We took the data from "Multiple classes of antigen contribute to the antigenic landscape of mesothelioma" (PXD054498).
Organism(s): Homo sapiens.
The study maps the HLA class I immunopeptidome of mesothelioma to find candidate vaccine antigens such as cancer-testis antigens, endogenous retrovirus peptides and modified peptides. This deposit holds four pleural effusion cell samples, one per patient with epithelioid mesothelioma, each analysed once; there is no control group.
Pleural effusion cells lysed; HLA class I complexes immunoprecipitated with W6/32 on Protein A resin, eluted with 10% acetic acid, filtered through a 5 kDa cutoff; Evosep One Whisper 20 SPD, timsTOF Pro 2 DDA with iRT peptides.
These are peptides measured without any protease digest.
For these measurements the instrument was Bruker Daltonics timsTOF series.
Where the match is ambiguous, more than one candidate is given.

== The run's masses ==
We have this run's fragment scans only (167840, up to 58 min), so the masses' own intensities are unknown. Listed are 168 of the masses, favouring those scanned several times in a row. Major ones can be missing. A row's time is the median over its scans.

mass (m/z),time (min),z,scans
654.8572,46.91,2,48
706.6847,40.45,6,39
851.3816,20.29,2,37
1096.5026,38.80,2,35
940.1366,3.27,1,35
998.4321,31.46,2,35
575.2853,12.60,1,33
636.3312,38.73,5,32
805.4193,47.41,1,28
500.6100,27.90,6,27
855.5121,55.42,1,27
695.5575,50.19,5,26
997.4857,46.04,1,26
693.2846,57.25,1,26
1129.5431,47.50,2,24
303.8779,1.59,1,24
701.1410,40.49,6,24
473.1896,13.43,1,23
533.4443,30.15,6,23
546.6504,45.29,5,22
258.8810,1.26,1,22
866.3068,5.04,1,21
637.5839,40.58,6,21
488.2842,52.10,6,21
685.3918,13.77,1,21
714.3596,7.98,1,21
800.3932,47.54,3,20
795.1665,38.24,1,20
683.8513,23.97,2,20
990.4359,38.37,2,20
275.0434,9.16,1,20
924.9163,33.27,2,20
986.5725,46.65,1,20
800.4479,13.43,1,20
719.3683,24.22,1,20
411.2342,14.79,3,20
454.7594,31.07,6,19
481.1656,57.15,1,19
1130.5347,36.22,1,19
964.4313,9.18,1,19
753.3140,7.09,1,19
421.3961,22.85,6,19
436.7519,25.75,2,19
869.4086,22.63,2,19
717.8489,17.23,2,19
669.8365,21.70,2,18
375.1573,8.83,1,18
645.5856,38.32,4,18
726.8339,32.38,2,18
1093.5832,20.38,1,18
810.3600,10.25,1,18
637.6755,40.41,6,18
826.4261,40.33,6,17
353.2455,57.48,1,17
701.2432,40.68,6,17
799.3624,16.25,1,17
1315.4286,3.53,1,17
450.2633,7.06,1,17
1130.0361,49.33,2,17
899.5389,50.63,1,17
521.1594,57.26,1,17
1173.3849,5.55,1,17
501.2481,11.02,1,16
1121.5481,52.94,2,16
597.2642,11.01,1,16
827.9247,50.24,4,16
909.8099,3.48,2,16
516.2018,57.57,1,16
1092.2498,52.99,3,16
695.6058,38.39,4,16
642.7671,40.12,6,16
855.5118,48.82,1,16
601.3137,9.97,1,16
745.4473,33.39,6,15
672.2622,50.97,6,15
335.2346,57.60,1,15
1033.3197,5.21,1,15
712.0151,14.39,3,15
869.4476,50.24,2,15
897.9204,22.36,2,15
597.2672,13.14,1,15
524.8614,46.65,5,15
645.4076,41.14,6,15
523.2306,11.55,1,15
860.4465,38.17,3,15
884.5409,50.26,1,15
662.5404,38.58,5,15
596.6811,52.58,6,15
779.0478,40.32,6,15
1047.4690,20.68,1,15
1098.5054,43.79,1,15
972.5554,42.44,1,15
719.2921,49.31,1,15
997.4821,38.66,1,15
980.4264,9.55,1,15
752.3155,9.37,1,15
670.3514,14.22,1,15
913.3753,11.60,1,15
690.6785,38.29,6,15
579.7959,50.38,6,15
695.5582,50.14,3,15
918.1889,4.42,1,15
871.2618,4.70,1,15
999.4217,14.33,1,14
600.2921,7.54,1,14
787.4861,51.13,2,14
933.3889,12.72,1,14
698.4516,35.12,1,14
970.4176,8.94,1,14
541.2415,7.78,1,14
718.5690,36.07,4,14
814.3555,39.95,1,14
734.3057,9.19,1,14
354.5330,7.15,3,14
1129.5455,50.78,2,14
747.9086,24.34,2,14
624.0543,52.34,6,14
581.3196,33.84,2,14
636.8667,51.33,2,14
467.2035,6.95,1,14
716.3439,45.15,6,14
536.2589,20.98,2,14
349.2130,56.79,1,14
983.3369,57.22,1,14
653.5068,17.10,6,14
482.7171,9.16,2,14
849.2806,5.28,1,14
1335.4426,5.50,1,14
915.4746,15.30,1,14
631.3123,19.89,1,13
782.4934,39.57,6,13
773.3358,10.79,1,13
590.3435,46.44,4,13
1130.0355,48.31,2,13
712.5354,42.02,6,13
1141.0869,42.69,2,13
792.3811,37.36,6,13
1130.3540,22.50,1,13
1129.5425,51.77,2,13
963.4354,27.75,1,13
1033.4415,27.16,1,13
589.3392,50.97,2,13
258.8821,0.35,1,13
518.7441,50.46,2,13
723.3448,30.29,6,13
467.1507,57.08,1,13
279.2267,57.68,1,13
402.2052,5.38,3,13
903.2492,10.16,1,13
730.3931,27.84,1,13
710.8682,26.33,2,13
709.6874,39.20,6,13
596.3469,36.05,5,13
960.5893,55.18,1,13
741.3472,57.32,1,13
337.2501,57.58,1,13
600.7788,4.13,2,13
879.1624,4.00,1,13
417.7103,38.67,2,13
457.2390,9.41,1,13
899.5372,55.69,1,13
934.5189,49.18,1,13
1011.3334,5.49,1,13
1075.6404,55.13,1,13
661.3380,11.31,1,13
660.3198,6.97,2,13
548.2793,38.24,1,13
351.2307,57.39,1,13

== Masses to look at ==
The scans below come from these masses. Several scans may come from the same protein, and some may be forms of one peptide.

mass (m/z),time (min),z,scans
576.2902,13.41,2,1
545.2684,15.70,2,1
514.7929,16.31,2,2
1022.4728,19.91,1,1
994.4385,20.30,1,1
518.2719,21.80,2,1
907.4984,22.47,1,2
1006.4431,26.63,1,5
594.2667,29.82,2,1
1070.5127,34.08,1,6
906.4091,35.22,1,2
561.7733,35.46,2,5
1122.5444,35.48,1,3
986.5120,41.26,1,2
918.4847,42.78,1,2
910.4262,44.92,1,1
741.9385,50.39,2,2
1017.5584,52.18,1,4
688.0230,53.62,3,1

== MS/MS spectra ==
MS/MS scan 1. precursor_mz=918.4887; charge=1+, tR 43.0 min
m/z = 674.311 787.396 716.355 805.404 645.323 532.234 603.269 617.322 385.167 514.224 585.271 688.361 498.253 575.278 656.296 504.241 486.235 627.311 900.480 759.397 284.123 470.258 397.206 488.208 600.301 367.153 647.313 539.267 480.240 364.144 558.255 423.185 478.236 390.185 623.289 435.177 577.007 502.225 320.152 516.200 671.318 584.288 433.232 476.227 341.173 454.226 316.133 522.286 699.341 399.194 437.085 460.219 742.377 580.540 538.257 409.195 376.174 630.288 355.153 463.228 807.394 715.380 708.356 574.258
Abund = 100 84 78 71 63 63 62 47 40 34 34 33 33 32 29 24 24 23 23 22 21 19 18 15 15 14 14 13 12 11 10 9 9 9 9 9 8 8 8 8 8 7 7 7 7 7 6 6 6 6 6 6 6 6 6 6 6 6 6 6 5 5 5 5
Matched peaks: {"284.123": "int. PAD", "364.144": "int. DTF", "385.167": "int. PADT", "397.206": "b4+", "470.258": "a5+", "480.240": "b5-H2O+", "498.253": "b5+", "522.286": "y5+", "532.234": "int. PADTF", "603.269": "int. PADTFA", "617.322": "a6+", "627.311": "b6-H2O+", "645.323": "b6+", "688.361": "a7+", "708.356": "y7+", "716.355": "b7+", "759.397": "a8+", "787.396": "b8+", "805.404": "y8+", "900.480": "prec-H2O+"}
Peptide call: IPADTFAAL (prob. 99%)
From: Ras GTPase-activating-like protein IQGAP1 (IQGAP1, P46940)

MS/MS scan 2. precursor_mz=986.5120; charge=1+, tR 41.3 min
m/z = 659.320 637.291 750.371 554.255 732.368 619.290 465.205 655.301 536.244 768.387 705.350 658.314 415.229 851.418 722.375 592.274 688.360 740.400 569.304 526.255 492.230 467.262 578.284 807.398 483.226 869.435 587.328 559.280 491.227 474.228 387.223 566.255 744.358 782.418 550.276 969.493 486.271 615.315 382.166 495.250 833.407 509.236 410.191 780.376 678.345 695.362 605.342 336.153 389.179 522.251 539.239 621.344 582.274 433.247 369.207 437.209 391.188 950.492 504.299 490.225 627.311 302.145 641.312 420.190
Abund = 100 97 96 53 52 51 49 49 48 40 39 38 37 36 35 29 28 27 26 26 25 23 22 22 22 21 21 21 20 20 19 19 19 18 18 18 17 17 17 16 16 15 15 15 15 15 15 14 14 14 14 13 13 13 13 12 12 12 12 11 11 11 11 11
Matched peaks: {"336.153": "int. AYT", "382.166": "b3+", "387.223": "int. TATL", "465.205": "b4-H2O+", "483.226": "b4+", "504.299": "y5+", "526.255": "a5+", "536.244": "b5-H2O+", "554.255": "b5+", "587.328": "y6-H2O+", "605.342": "y6+", "627.311": "a6+", "637.291": "b6-H2O+", "655.301": "b6+", "740.400": "a7+", "750.371": "b7-H2O+", "768.387": "b7+", "851.418": "b8-H2O+", "869.435": "b8+", "969.493": "prec-NH3+"}
Peptide call: FAYTATLTV (prob. 98%)
From: Zinc finger and BTB domain-containing protein 7A (ZBTB7A, O95365)

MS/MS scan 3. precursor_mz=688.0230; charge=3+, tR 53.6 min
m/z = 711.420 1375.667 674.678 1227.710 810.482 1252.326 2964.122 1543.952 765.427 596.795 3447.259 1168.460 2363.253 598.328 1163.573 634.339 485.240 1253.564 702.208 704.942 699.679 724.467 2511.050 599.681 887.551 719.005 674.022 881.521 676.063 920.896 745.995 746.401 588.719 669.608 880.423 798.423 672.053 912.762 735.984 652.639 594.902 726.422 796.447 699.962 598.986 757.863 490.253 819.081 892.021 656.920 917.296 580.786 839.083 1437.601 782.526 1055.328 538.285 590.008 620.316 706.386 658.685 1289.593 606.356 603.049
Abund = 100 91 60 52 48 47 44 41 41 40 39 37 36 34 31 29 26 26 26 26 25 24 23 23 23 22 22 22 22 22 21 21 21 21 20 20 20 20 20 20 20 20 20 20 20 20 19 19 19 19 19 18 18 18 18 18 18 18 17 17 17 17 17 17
Matched peaks: {"485.240": "y3+", "598.328": "y4+", "711.420": "y5+", "810.482": "y6+", "880.423": "b8+", "881.521": "y7+", "1163.573": "b11-H2O+"}
Peptide call: GYSSSREITEAAVLLFYR (prob. 90%)
From: Intelectin-1 (ITLN1, Q8WWA0)

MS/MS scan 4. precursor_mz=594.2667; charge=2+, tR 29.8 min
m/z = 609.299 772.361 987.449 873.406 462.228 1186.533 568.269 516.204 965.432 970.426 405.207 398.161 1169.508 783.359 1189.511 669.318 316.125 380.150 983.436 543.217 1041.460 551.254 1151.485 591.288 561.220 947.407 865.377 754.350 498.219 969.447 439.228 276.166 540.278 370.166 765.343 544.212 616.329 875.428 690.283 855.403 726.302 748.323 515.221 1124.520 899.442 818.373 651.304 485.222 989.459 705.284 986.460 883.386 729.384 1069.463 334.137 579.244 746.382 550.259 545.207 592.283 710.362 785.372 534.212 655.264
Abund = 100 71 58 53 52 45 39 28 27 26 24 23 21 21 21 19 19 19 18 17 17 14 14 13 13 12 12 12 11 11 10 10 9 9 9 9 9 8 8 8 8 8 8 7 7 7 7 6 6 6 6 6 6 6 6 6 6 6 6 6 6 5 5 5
Matched peaks: {"276.166": "int. FK", "316.125": "y2-H2O+", "334.137": "y2+", "398.161": "b4-H2O+", "405.207": "int. FKE", "439.228": "int. YFK", "462.228": "y3+", "485.222": "y7-H2O++", "540.278": "int. TYFK", "561.220": "b5-H2O+", "568.269": "int. YFKE", "591.288": "y4-H2O+", "592.283": "y4-H2O+ 13C", "609.299": "y4+", "726.302": "b6+", "754.350": "y5-H2O+", "772.361": "y5+", "855.403": "y6-H2O+", "873.406": "y6+", "965.432": "b8-H2O+", "969.447": "y7-H2O+", "970.426": "y7-NH3+", "983.436": "b8+", "987.449": "y7+", "1041.460": "y8-NH3+"}
Peptide call: EANTYFKEW (prob. 99%)
From: Intelectin-1 (ITLN1, Q8WWA0)

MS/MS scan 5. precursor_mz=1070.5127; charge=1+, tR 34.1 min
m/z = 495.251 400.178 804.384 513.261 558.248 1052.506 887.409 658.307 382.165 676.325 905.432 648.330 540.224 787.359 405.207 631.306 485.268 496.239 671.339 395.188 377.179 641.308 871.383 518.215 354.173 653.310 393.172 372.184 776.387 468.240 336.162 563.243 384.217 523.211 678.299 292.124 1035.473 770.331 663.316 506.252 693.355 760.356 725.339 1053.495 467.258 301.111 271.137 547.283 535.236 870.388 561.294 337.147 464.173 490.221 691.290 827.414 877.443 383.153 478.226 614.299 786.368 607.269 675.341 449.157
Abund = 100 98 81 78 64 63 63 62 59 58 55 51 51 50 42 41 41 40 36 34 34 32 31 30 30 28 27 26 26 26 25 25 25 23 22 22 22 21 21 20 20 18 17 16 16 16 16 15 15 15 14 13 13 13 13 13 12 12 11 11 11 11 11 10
Matched peaks: {"271.137": "int. NGV", "292.124": "int. YQ", "301.111": "b3+", "372.184": "a4+", "377.179": "y3-H2O+", "382.165": "b4-H2O+", "383.153": "b4-NH3+", "384.217": "int. NGVI", "393.172": "int. YQT", "395.188": "y3+", "400.178": "b4+", "405.207": "int. IYQ", "485.268": "a5+", "495.251": "b5-H2O+", "496.239": "b5-NH3+", "506.252": "int. IYQT", "513.261": "b5+", "558.248": "y4+", "648.330": "a6+", "653.310": "y5-H2O+", "658.307": "b6-H2O+", "671.339": "y5+", "676.325": "b6+", "776.387": "a7+", "786.368": "b7-H2O+", "787.359": "b7-NH3+", "804.384": "b7+", "827.414": "y7+", "877.443": "a8+", "887.409": "b8-H2O+", "905.432": "b8+", "1052.506": "prec-H2O+", "1053.495": "prec-NH3+"}
Peptide call: ENGVIYQTF (prob. 99%)
From: Intelectin-1 (ITLN1, Q8WWA0)

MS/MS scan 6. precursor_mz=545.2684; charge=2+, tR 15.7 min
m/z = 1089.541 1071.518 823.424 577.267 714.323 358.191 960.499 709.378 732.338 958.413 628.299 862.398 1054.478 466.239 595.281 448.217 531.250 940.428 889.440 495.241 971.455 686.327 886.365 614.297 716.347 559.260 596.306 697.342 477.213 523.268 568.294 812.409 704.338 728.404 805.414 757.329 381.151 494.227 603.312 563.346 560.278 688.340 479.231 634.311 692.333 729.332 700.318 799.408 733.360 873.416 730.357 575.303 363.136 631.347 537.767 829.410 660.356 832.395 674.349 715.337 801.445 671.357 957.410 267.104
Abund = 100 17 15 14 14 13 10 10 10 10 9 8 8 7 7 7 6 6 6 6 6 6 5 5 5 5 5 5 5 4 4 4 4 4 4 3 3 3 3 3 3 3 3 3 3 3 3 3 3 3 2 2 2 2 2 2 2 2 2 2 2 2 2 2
Matched peaks: {"267.104": "b2+", "358.191": "y3+", "363.136": "b3-H2O+", "381.151": "b3+", "466.239": "a4+", "477.213": "b4-NH3+", "494.227": "b4+", "495.241": "y4+", "577.267": "b5-H2O+", "595.281": "b5+", "596.306": "y5+", "704.338": "a6+", "709.378": "y6+", "714.323": "b6-H2O+", "715.337": "b6-NH3+", "732.338": "b6+", "805.414": "y7-H2O+", "823.424": "y7+", "829.410": "b7+", "940.428": "b8-H2O+", "958.413": "b8+", "960.499": "y8+"}
Peptide call: EHNLTHPEL (prob. 99%)
From: Ras GTPase-activating-like protein IQGAP1 (IQGAP1, P46940)

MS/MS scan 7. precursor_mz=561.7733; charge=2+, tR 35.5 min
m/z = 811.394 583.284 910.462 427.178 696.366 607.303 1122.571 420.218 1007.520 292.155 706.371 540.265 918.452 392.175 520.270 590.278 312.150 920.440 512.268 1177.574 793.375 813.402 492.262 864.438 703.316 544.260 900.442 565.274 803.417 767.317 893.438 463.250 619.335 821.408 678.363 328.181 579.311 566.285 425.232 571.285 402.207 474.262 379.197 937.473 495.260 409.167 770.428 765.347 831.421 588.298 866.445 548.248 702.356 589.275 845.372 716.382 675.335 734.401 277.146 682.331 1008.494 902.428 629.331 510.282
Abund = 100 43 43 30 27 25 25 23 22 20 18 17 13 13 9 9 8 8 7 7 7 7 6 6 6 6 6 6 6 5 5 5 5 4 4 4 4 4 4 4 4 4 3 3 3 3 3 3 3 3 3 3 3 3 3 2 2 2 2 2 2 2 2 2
Matched peaks: {"312.150": "b3+", "328.181": "int. VDI", "379.197": "int. YKS", "392.175": "int. DIY", "402.207": "y3-H2O+", "409.167": "b4-H2O+", "420.218": "y3+", "425.232": "int. PVDI", "427.178": "b4+", "495.260": "y8-H2O++", "512.268": "a5+", "520.270": "int. DIYK", "540.265": "b5+", "565.274": "y4-H2O+", "566.285": "y4-H2O+ 13C", "583.284": "y4+", "588.298": "int. PVDIY", "675.335": "a6+", "678.363": "y5-H2O+", "696.366": "y5+", "703.316": "b6+", "793.375": "y6-H2O+", "803.417": "a7+", "811.394": "y6+", "813.402": "b7-H2O+", "831.421": "b7+", "893.438": "y7-NH3+", "900.442": "b8-H2O+", "910.462": "y7+", "918.452": "b8+", "1007.520": "y8+"}
Peptide call: DPVDIYKSW (prob. 99%)
From: Ras GTPase-activating-like protein IQGAP1 (IQGAP1, P46940)

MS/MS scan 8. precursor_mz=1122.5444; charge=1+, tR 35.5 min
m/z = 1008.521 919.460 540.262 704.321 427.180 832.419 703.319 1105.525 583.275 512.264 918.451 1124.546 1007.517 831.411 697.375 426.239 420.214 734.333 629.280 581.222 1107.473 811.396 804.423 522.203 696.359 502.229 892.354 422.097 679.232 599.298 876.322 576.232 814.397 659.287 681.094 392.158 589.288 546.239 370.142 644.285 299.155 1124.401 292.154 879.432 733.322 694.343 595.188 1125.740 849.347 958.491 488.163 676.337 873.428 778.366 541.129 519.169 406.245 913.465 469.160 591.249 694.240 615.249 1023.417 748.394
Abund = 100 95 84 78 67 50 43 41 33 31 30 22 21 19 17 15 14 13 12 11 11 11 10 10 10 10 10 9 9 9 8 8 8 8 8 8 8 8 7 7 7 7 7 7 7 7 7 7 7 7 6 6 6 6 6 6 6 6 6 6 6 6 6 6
The same neutral mass as scan 7, in a different charge state and at about the same time. Shared peaks include scan 7's b6+, b7+, b8+, y3+, y4+, y5+, y6+ and y8+.
Matched peaks: {"420.214": "y3+", "427.180": "b4+", "512.264": "a5+", "540.262": "b5+", "583.275": "y4+", "696.359": "y5+", "703.319": "b6+", "811.396": "y6+", "814.397": "b7-NH3+", "831.411": "b7+", "918.451": "b8+", "1007.517": "y8+", "1105.525": "prec-NH3+"}
Peptide call: DPVDIYKSW (prob. 99%)
From: Ras GTPase-activating-like protein IQGAP1 (IQGAP1, P46940)

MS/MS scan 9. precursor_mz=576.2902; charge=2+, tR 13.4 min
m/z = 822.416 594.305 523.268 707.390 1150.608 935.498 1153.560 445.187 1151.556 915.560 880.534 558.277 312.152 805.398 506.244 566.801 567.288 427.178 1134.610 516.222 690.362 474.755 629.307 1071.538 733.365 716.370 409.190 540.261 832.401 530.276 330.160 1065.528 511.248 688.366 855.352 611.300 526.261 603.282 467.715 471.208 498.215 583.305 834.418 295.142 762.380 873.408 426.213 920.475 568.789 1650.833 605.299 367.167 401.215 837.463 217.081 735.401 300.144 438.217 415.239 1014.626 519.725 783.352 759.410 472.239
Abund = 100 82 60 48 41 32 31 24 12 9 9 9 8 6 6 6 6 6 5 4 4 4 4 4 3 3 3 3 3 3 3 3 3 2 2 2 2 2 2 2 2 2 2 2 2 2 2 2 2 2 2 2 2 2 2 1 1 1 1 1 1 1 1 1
Matched peaks: {"217.081": "b2+", "295.142": "y2-NH3+", "312.152": "b3-H2O+", "330.160": "b3+", "409.190": "y3-NH3+", "426.213": "y3+", "427.178": "b4-H2O+", "445.187": "b4+", "506.244": "y4-NH3+", "523.268": "y4+", "530.276": "a5+", "540.261": "b5-H2O+", "558.277": "b5+", "567.288": "prec-H2O++", "594.305": "y5+", "611.300": "b6-H2O+", "629.307": "b6+", "690.362": "y6-NH3+", "707.390": "y6+", "805.398": "y7-NH3+", "822.416": "y7+", "935.498": "y8+", "1151.556": "prec+"}
Peptide call: DTIDIAPNHR (prob. 99%)
From: TGF-beta receptor type-1 (TGFBR1, P36897)

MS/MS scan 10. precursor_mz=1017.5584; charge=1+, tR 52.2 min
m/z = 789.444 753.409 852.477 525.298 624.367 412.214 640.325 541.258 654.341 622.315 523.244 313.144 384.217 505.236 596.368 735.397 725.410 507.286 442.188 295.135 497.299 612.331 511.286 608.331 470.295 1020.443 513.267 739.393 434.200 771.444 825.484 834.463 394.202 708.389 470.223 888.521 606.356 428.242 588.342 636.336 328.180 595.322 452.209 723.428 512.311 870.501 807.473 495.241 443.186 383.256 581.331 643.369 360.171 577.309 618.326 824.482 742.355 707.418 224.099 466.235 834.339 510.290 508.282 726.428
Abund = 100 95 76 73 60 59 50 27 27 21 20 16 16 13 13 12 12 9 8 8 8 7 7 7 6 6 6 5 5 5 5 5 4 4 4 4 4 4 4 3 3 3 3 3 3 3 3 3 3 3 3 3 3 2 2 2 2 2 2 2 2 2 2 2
Matched peaks: {"313.144": "int. PGSA", "412.214": "int. PGSAV", "452.209": "b5-H2O+", "470.223": "b5+", "513.267": "a6+", "523.244": "b6-H2O+", "525.298": "int. PGSAVL", "541.258": "b6+", "612.331": "a7+", "622.315": "b7-H2O+", "640.325": "b7+", "725.410": "a8+", "735.397": "b8-H2O+", "753.409": "b8+", "789.444": "y8+", "824.482": "a9+", "834.463": "b9-H2O+", "852.477": "b9+", "870.501": "y9-H2O+", "888.521": "y9+"}
Peptide call: EVPGSAVLVF (prob. 99%)
From: Peptidyl-prolyl cis-trans isomerase FKBP9 (FKBP9, O95302) (or a close relative)

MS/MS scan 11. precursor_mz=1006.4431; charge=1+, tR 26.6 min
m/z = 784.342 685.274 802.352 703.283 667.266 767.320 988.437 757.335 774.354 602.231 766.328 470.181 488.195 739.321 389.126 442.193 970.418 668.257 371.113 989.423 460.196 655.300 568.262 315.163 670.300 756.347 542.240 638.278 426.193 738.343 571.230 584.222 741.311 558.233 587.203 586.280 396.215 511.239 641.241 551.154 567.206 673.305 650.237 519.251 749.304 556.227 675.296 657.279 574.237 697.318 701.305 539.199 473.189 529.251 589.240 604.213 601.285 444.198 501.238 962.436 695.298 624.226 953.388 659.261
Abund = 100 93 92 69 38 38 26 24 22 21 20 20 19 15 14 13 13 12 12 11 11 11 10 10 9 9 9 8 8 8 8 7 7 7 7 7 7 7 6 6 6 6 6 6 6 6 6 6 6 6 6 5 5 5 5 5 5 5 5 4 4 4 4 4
Matched peaks: {"315.163": "int. VNT", "371.113": "b4-H2O+", "389.126": "b4+", "460.196": "a5+", "470.181": "b5-H2O+", "488.195": "b5+", "501.238": "y4-H2O+", "519.251": "y4+", "574.237": "a6+", "584.222": "b6-H2O+", "601.285": "y5-NH3+", "602.231": "b6+", "675.296": "a7+", "685.274": "b7-H2O+", "703.283": "b7+", "774.354": "a8+", "784.342": "b8-H2O+", "802.352": "b8+", "988.437": "prec-H2O+", "989.423": "prec-NH3+"}
Peptide call: ESGDVNTVW (prob. 99%)
From: Ras GTPase-activating-like protein IQGAP1 (IQGAP1, P46940)

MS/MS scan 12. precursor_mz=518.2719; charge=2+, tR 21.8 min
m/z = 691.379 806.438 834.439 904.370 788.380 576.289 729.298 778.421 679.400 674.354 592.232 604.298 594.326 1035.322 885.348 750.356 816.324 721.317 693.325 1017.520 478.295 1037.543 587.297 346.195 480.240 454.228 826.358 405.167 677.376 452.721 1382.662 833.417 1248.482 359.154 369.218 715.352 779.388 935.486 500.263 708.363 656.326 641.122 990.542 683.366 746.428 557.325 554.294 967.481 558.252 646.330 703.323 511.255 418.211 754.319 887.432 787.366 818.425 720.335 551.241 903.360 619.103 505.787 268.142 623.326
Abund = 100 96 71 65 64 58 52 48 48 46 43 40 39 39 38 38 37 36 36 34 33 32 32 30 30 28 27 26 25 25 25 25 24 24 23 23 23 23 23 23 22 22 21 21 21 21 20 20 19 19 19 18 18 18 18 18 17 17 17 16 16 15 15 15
Matched peaks: {"359.154": "b3+", "452.721": "b8++", "478.295": "y4+", "558.252": "b5+", "677.376": "y6+", "806.438": "y7+", "833.417": "b7+", "887.432": "b8-NH3+"}
Peptide call: TQEAQKFAL (prob. 80%)
From: Ras GTPase-activating-like protein IQGAP1 (IQGAP1, P46940), if the peptide is right

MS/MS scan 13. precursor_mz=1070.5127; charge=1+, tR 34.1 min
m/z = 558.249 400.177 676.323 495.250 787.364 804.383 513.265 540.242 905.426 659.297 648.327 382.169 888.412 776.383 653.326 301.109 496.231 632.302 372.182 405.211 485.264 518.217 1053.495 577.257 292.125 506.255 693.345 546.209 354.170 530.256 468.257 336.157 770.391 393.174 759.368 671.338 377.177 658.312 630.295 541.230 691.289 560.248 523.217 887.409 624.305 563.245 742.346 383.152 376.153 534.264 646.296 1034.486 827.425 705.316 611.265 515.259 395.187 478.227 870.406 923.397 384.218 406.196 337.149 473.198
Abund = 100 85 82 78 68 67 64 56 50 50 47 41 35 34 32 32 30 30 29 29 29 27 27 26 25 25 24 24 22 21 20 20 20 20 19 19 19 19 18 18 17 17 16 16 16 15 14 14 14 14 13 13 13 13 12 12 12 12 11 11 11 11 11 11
The same precursor as scan 5 and at about the same time. The peaks in common include scan 5's b5+, b6+, b7+, b8+, y3+, y4+, y5+ and y7+.
Matched peaks: {"292.125": "int. YQ", "301.109": "b3+", "372.182": "a4+", "377.177": "y3-H2O+", "382.169": "b4-H2O+", "383.152": "b4-NH3+", "384.218": "int. NGVI", "393.174": "int. YQT", "395.187": "y3+", "400.177": "b4+", "405.211": "int. IYQ", "485.264": "a5+", "495.250": "b5-H2O+", "496.231": "b5-NH3+", "506.255": "int. IYQT", "513.265": "b5+", "540.242": "y4-H2O+", "541.230": "y4-NH3+", "558.249": "y4+", "648.327": "a6+", "653.326": "y5-H2O+", "658.312": "b6-H2O+", "659.297": "b6-NH3+", "671.338": "y5+", "676.323": "b6+", "770.391": "y6+", "776.383": "a7+", "787.364": "b7-NH3+", "804.383": "b7+", "827.425": "y7+", "887.409": "b8-H2O+", "888.412": "b8-NH3+", "905.426": "b8+", "1053.495": "prec-NH3+"}
Peptide call: ENGVIYQTF (prob. 99%)
From: Intelectin-1 (ITLN1, Q8WWA0)

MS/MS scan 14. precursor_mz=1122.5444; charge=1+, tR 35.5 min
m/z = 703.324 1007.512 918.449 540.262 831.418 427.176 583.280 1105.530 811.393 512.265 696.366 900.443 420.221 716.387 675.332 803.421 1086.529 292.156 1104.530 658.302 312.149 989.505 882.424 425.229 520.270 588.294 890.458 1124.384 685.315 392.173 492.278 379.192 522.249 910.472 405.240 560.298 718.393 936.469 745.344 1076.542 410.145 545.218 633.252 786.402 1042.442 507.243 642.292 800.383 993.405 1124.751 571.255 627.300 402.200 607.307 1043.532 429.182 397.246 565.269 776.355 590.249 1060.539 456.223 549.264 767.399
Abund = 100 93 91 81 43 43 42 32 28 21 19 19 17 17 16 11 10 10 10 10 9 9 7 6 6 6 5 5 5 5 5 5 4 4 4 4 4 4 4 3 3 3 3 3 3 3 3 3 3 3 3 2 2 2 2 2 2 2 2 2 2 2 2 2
Same precursor as scan 8 and at about the same time. The peaks in common include that scan's b6+, b7+, b8+, y3+, y4+, y5+, y6+ and y8+.
Matched peaks: {"312.149": "b3+", "379.192": "int. YKS", "392.173": "int. DIY", "405.240": "int. IYK", "420.221": "y3+", "425.229": "int. PVDI", "427.176": "b4+", "492.278": "int. IYKS", "512.265": "a5+", "520.270": "int. DIYK", "522.249": "b5-H2O+", "540.262": "b5+", "565.269": "y4-H2O+", "583.280": "y4+", "588.294": "int. PVDIY", "675.332": "a6+", "685.315": "b6-H2O+", "696.366": "y5+", "703.324": "b6+", "716.387": "int. PVDIYK", "803.421": "a7+", "811.393": "y6+", "831.418": "b7+", "890.458": "a8+", "900.443": "b8-H2O+", "918.449": "b8+", "989.505": "y8-H2O+", "1007.512": "y8+", "1104.530": "prec-H2O+"}
Peptide call: DPVDIYKSW (prob. 99%)
From: Ras GTPase-activating-like protein IQGAP1 (IQGAP1, P46940)

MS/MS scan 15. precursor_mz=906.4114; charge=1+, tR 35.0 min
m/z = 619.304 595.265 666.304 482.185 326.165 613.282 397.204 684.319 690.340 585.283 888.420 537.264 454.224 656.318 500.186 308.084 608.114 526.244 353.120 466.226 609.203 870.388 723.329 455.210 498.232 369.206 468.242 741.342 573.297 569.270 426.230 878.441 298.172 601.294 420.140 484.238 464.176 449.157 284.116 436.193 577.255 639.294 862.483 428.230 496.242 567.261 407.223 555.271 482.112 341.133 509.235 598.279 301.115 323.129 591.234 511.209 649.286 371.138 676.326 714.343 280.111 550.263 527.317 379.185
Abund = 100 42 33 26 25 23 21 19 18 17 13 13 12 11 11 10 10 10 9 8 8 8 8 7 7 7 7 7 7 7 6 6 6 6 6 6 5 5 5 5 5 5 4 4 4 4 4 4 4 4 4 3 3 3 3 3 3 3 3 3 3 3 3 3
Matched peaks: {"326.165": "int. PDL", "397.204": "int. APDL", "407.223": "y4+", "454.224": "int. PDLAG", "482.185": "b5-H2O+", "500.186": "b5+", "585.283": "a6+", "595.265": "b6-H2O+", "601.294": "y6-H2O+", "613.282": "b6+", "619.304": "y6+", "656.318": "a7+", "666.304": "b7-H2O+", "684.319": "b7+", "690.340": "y7+", "723.329": "b8-H2O+", "741.342": "b8+", "888.420": "prec-H2O+"}
Peptide call: ESAPDLAGF (prob. 99%)
From: Proteasome assembly chaperone 2 (PSMG2, Q969U7)

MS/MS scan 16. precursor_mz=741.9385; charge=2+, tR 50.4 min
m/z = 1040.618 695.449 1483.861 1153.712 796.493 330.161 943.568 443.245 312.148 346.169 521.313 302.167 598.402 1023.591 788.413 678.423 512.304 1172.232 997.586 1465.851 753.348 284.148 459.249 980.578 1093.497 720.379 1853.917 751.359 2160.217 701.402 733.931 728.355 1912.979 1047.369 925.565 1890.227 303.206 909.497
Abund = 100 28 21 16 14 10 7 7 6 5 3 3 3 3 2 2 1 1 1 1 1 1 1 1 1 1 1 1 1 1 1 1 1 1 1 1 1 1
Matched peaks: {"302.167": "a3+", "303.206": "y2+", "312.148": "b3-H2O+", "330.161": "b3+", "346.169": "int. PFT", "443.245": "b4+", "459.249": "int. LPFT", "512.304": "y9-NH3++", "598.402": "y5+", "678.423": "y6-NH3+", "695.449": "y6+", "788.413": "b7+", "796.493": "y7+", "925.565": "y8-H2O+", "943.568": "y8+", "1023.591": "y9-NH3+", "1040.618": "y9+", "1153.712": "y10+"}
Peptide call: [+42.0106]-SSILPFTPPVVKR (prob. 99%)
From: Mothers against decapentaplegic homolog 2 (SMAD2, Q15796)

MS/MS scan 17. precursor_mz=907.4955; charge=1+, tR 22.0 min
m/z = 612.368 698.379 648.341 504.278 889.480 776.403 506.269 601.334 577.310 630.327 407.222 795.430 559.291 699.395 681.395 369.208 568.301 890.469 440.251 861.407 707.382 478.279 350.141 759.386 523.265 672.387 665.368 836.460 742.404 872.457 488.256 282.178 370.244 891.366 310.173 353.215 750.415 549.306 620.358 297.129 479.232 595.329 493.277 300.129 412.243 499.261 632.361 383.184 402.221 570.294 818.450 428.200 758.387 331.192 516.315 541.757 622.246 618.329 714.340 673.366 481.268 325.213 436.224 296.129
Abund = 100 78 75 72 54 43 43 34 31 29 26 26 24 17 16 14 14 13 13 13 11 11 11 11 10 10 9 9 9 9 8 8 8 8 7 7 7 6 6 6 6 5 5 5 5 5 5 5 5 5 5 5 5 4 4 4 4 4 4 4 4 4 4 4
Matched peaks: {"282.178": "int. PLA", "296.129": "b3+", "331.192": "y3+", "353.215": "int. PLAA", "369.208": "int. SPLA", "402.221": "y4+", "478.279": "a5+", "481.268": "int. PLAAQ", "488.256": "b5-H2O+", "506.269": "b5+", "549.306": "a6+", "559.291": "b6-H2O+", "577.310": "b6+", "595.329": "y6-NH3+", "612.368": "y6+", "630.327": "b7-H2O+", "648.341": "b7+", "681.395": "y7-H2O+", "699.395": "y7+", "758.387": "b8-H2O+", "759.386": "b8-NH3+", "776.403": "b8+", "818.450": "y8-H2O+", "836.460": "y8+", "889.480": "prec-H2O+", "890.469": "prec-NH3+"}
Peptide call: AHSPLAAQL (prob. 99%)
From: Helicase MOV-10 (MOV10, Q9HCE1)

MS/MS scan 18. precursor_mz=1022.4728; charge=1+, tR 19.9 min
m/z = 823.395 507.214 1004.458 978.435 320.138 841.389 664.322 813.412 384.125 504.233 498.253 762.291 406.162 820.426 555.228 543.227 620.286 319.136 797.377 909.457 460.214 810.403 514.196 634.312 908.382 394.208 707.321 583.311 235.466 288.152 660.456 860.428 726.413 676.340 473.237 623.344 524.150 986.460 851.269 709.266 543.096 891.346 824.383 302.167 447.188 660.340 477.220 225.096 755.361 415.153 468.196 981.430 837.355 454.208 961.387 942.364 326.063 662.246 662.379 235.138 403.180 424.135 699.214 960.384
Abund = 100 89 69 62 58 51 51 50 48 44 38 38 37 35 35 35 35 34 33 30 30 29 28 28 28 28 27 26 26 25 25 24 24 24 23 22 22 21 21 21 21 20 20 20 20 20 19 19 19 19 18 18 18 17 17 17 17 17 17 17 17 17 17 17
Matched peaks: {"288.152": "a3+", "302.167": "int. SIT", "319.136": "y2+", "403.180": "b4+", "406.162": "y3+", "498.253": "b5-H2O+", "507.214": "y4+", "620.286": "y5+", "707.321": "y6+", "820.426": "y7+", "823.395": "b8-H2O+", "841.389": "b8+", "1004.458": "prec-H2O+"}
Peptide call: DSISITSHY (prob. 99%)
From: Peptidyl-prolyl cis-trans isomerase FKBP9 (FKBP9, O95302)

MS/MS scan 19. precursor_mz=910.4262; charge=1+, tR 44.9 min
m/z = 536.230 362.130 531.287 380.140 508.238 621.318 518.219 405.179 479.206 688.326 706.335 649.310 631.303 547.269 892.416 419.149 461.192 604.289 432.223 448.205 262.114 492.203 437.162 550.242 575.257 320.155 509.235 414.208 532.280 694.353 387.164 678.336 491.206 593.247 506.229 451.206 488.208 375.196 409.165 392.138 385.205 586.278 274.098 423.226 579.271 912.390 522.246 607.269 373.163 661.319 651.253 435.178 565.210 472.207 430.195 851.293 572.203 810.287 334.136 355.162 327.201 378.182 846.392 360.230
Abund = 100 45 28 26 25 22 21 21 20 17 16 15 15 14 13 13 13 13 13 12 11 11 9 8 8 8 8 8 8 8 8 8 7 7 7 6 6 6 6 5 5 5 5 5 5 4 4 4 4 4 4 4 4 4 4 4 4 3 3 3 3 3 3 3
Matched peaks: {"262.114": "y2+", "320.155": "int. YVG", "327.201": "int. VGIG", "375.196": "y3+", "380.140": "b3+", "414.208": "y4-H2O+", "432.223": "y4+", "451.206": "a4+", "461.192": "b4-H2O+", "479.206": "b4+", "508.238": "a5+", "509.235": "a5+ 13C", "518.219": "b5-H2O+", "531.287": "y5+", "536.230": "b5+", "621.318": "a6+", "631.303": "b6-H2O+", "649.310": "b6+", "678.336": "a7+", "688.326": "b7-H2O+", "694.353": "y6+", "706.335": "b7+", "892.416": "prec-H2O+"}
Peptide call: DTYVGIGW (prob. 99%)
From: Peptidyl-prolyl cis-trans isomerase FKBP9 (FKBP9, O95302)

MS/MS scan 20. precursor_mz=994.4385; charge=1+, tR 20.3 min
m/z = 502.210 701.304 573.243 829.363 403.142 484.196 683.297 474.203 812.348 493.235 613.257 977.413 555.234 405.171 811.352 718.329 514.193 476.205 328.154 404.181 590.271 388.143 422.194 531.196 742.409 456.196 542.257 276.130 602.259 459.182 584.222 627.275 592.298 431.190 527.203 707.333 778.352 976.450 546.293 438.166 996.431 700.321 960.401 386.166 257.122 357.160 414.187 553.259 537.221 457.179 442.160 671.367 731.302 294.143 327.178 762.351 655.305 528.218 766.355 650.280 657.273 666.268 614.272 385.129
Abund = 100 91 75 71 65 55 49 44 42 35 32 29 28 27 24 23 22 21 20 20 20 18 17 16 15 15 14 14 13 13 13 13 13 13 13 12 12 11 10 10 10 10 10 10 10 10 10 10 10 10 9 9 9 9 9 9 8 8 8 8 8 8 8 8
Matched peaks: {"257.122": "int. QQ", "276.130": "y2-H2O+", "294.143": "y2+", "328.154": "int. AQQ", "385.129": "b4-H2O+", "403.142": "b4+", "422.194": "y3+", "476.205": "y4-NH3+", "484.196": "b5-H2O+", "493.235": "y4+", "502.210": "b5+", "555.234": "b6-H2O+", "573.243": "b6+", "592.298": "y5+", "683.297": "b7-H2O+", "701.304": "b7+", "707.333": "y6+", "778.352": "y7+", "811.352": "b8-H2O+", "812.348": "b8-NH3+", "829.363": "b8+", "976.450": "prec-H2O+", "977.413": "prec-NH3+"}
Peptide call: SEADVAQQF (prob. 99%)
From: Gamma-tubulin complex component 3 (TUBGCP3, Q96CW5)

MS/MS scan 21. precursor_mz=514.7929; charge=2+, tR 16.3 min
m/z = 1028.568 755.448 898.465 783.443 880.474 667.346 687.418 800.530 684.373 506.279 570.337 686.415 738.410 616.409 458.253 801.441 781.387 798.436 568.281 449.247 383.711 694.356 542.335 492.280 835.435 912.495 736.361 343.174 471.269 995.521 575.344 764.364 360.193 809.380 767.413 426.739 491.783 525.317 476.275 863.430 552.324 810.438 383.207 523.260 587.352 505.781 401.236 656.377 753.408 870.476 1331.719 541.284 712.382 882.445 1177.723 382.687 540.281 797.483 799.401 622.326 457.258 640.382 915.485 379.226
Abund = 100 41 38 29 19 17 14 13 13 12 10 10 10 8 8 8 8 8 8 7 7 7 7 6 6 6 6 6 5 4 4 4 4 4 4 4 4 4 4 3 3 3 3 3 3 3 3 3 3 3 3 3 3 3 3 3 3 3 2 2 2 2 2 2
Matched peaks: {"343.174": "b3+", "379.226": "y7++", "383.207": "b7-H2O++", "383.711": "b7-NH3++", "449.247": "b8++", "471.269": "b4+", "505.781": "prec-H2O++", "506.279": "prec-NH3++", "541.284": "y5-NH3+", "542.335": "a5+", "552.324": "b5-H2O+", "570.337": "b5+", "656.377": "a6+", "667.346": "b6-NH3+", "684.373": "b6+", "686.415": "y6+", "755.448": "a7+", "783.443": "b7+", "880.474": "b8-NH3+", "1028.568": "prec+"}
Peptide call: DRAKVNVNL (prob. 99%)
From: Ras GTPase-activating-like protein IQGAP1 (IQGAP1, P46940)

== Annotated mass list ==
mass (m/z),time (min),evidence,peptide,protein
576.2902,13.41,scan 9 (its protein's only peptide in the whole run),DTIDIAPNHR,TGFBR1 (rests on one peptide)
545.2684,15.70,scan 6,EHNLTHPEL,IQGAP1
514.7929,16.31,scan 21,DRAKVNVNL,IQGAP1
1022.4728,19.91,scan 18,DSISITSHY,FKBP9
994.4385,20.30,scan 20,SEADVAQQF,TUBGCP3
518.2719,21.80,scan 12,TQEAQKFAL (uncertain),"IQGAP1, if the peptide is right"
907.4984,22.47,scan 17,AHSPLAAQL,MOV10
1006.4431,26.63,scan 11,ESGDVNTVW,IQGAP1
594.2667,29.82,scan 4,EANTYFKEW,ITLN1
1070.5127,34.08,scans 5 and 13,ENGVIYQTF,ITLN1
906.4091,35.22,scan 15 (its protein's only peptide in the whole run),ESAPDLAGF,PSMG2 (rests on one peptide)
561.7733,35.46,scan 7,DPVDIYKSW,IQGAP1
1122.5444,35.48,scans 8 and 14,DPVDIYKSW,IQGAP1
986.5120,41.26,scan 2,FAYTATLTV,ZBTB7A
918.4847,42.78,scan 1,IPADTFAAL,IQGAP1
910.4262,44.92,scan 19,DTYVGIGW,FKBP9
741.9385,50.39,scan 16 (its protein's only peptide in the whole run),[+42.0106]-SSILPFTPPVVKR,SMAD2 (rests on one peptide)
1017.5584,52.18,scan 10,EVPGSAVLVF,FKBP9 (or a close relative)
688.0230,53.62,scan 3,GYSSSREITEAAVLLFYR,ITLN1

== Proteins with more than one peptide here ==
- Scans 1, 6, 7, 8, 11, 14 and 21: 5 peptides of Ras GTPase-activating-like protein IQGAP1 (IQGAP1, P46940). These scans cover residues 232-240, 442-450, 468-476, 1090-1098 and 1637-1645 of its 1657 residues. Scan 12 may belong here too.
- Scans 3, 4, 5 and 13: 3 peptides of Intelectin-1 (ITLN1, Q8WWA0). These scans cover residues 21-29, 61-69 and 296-313 of its 313 residues.
- Scans 10, 18 and 19: 3 peptides of Peptidyl-prolyl cis-trans isomerase FKBP9 (FKBP9, O95302). These scans cover residues 194-201, 369-377 and 460-469 of its 570 residues. 1 of the peptides could also come from a close relative.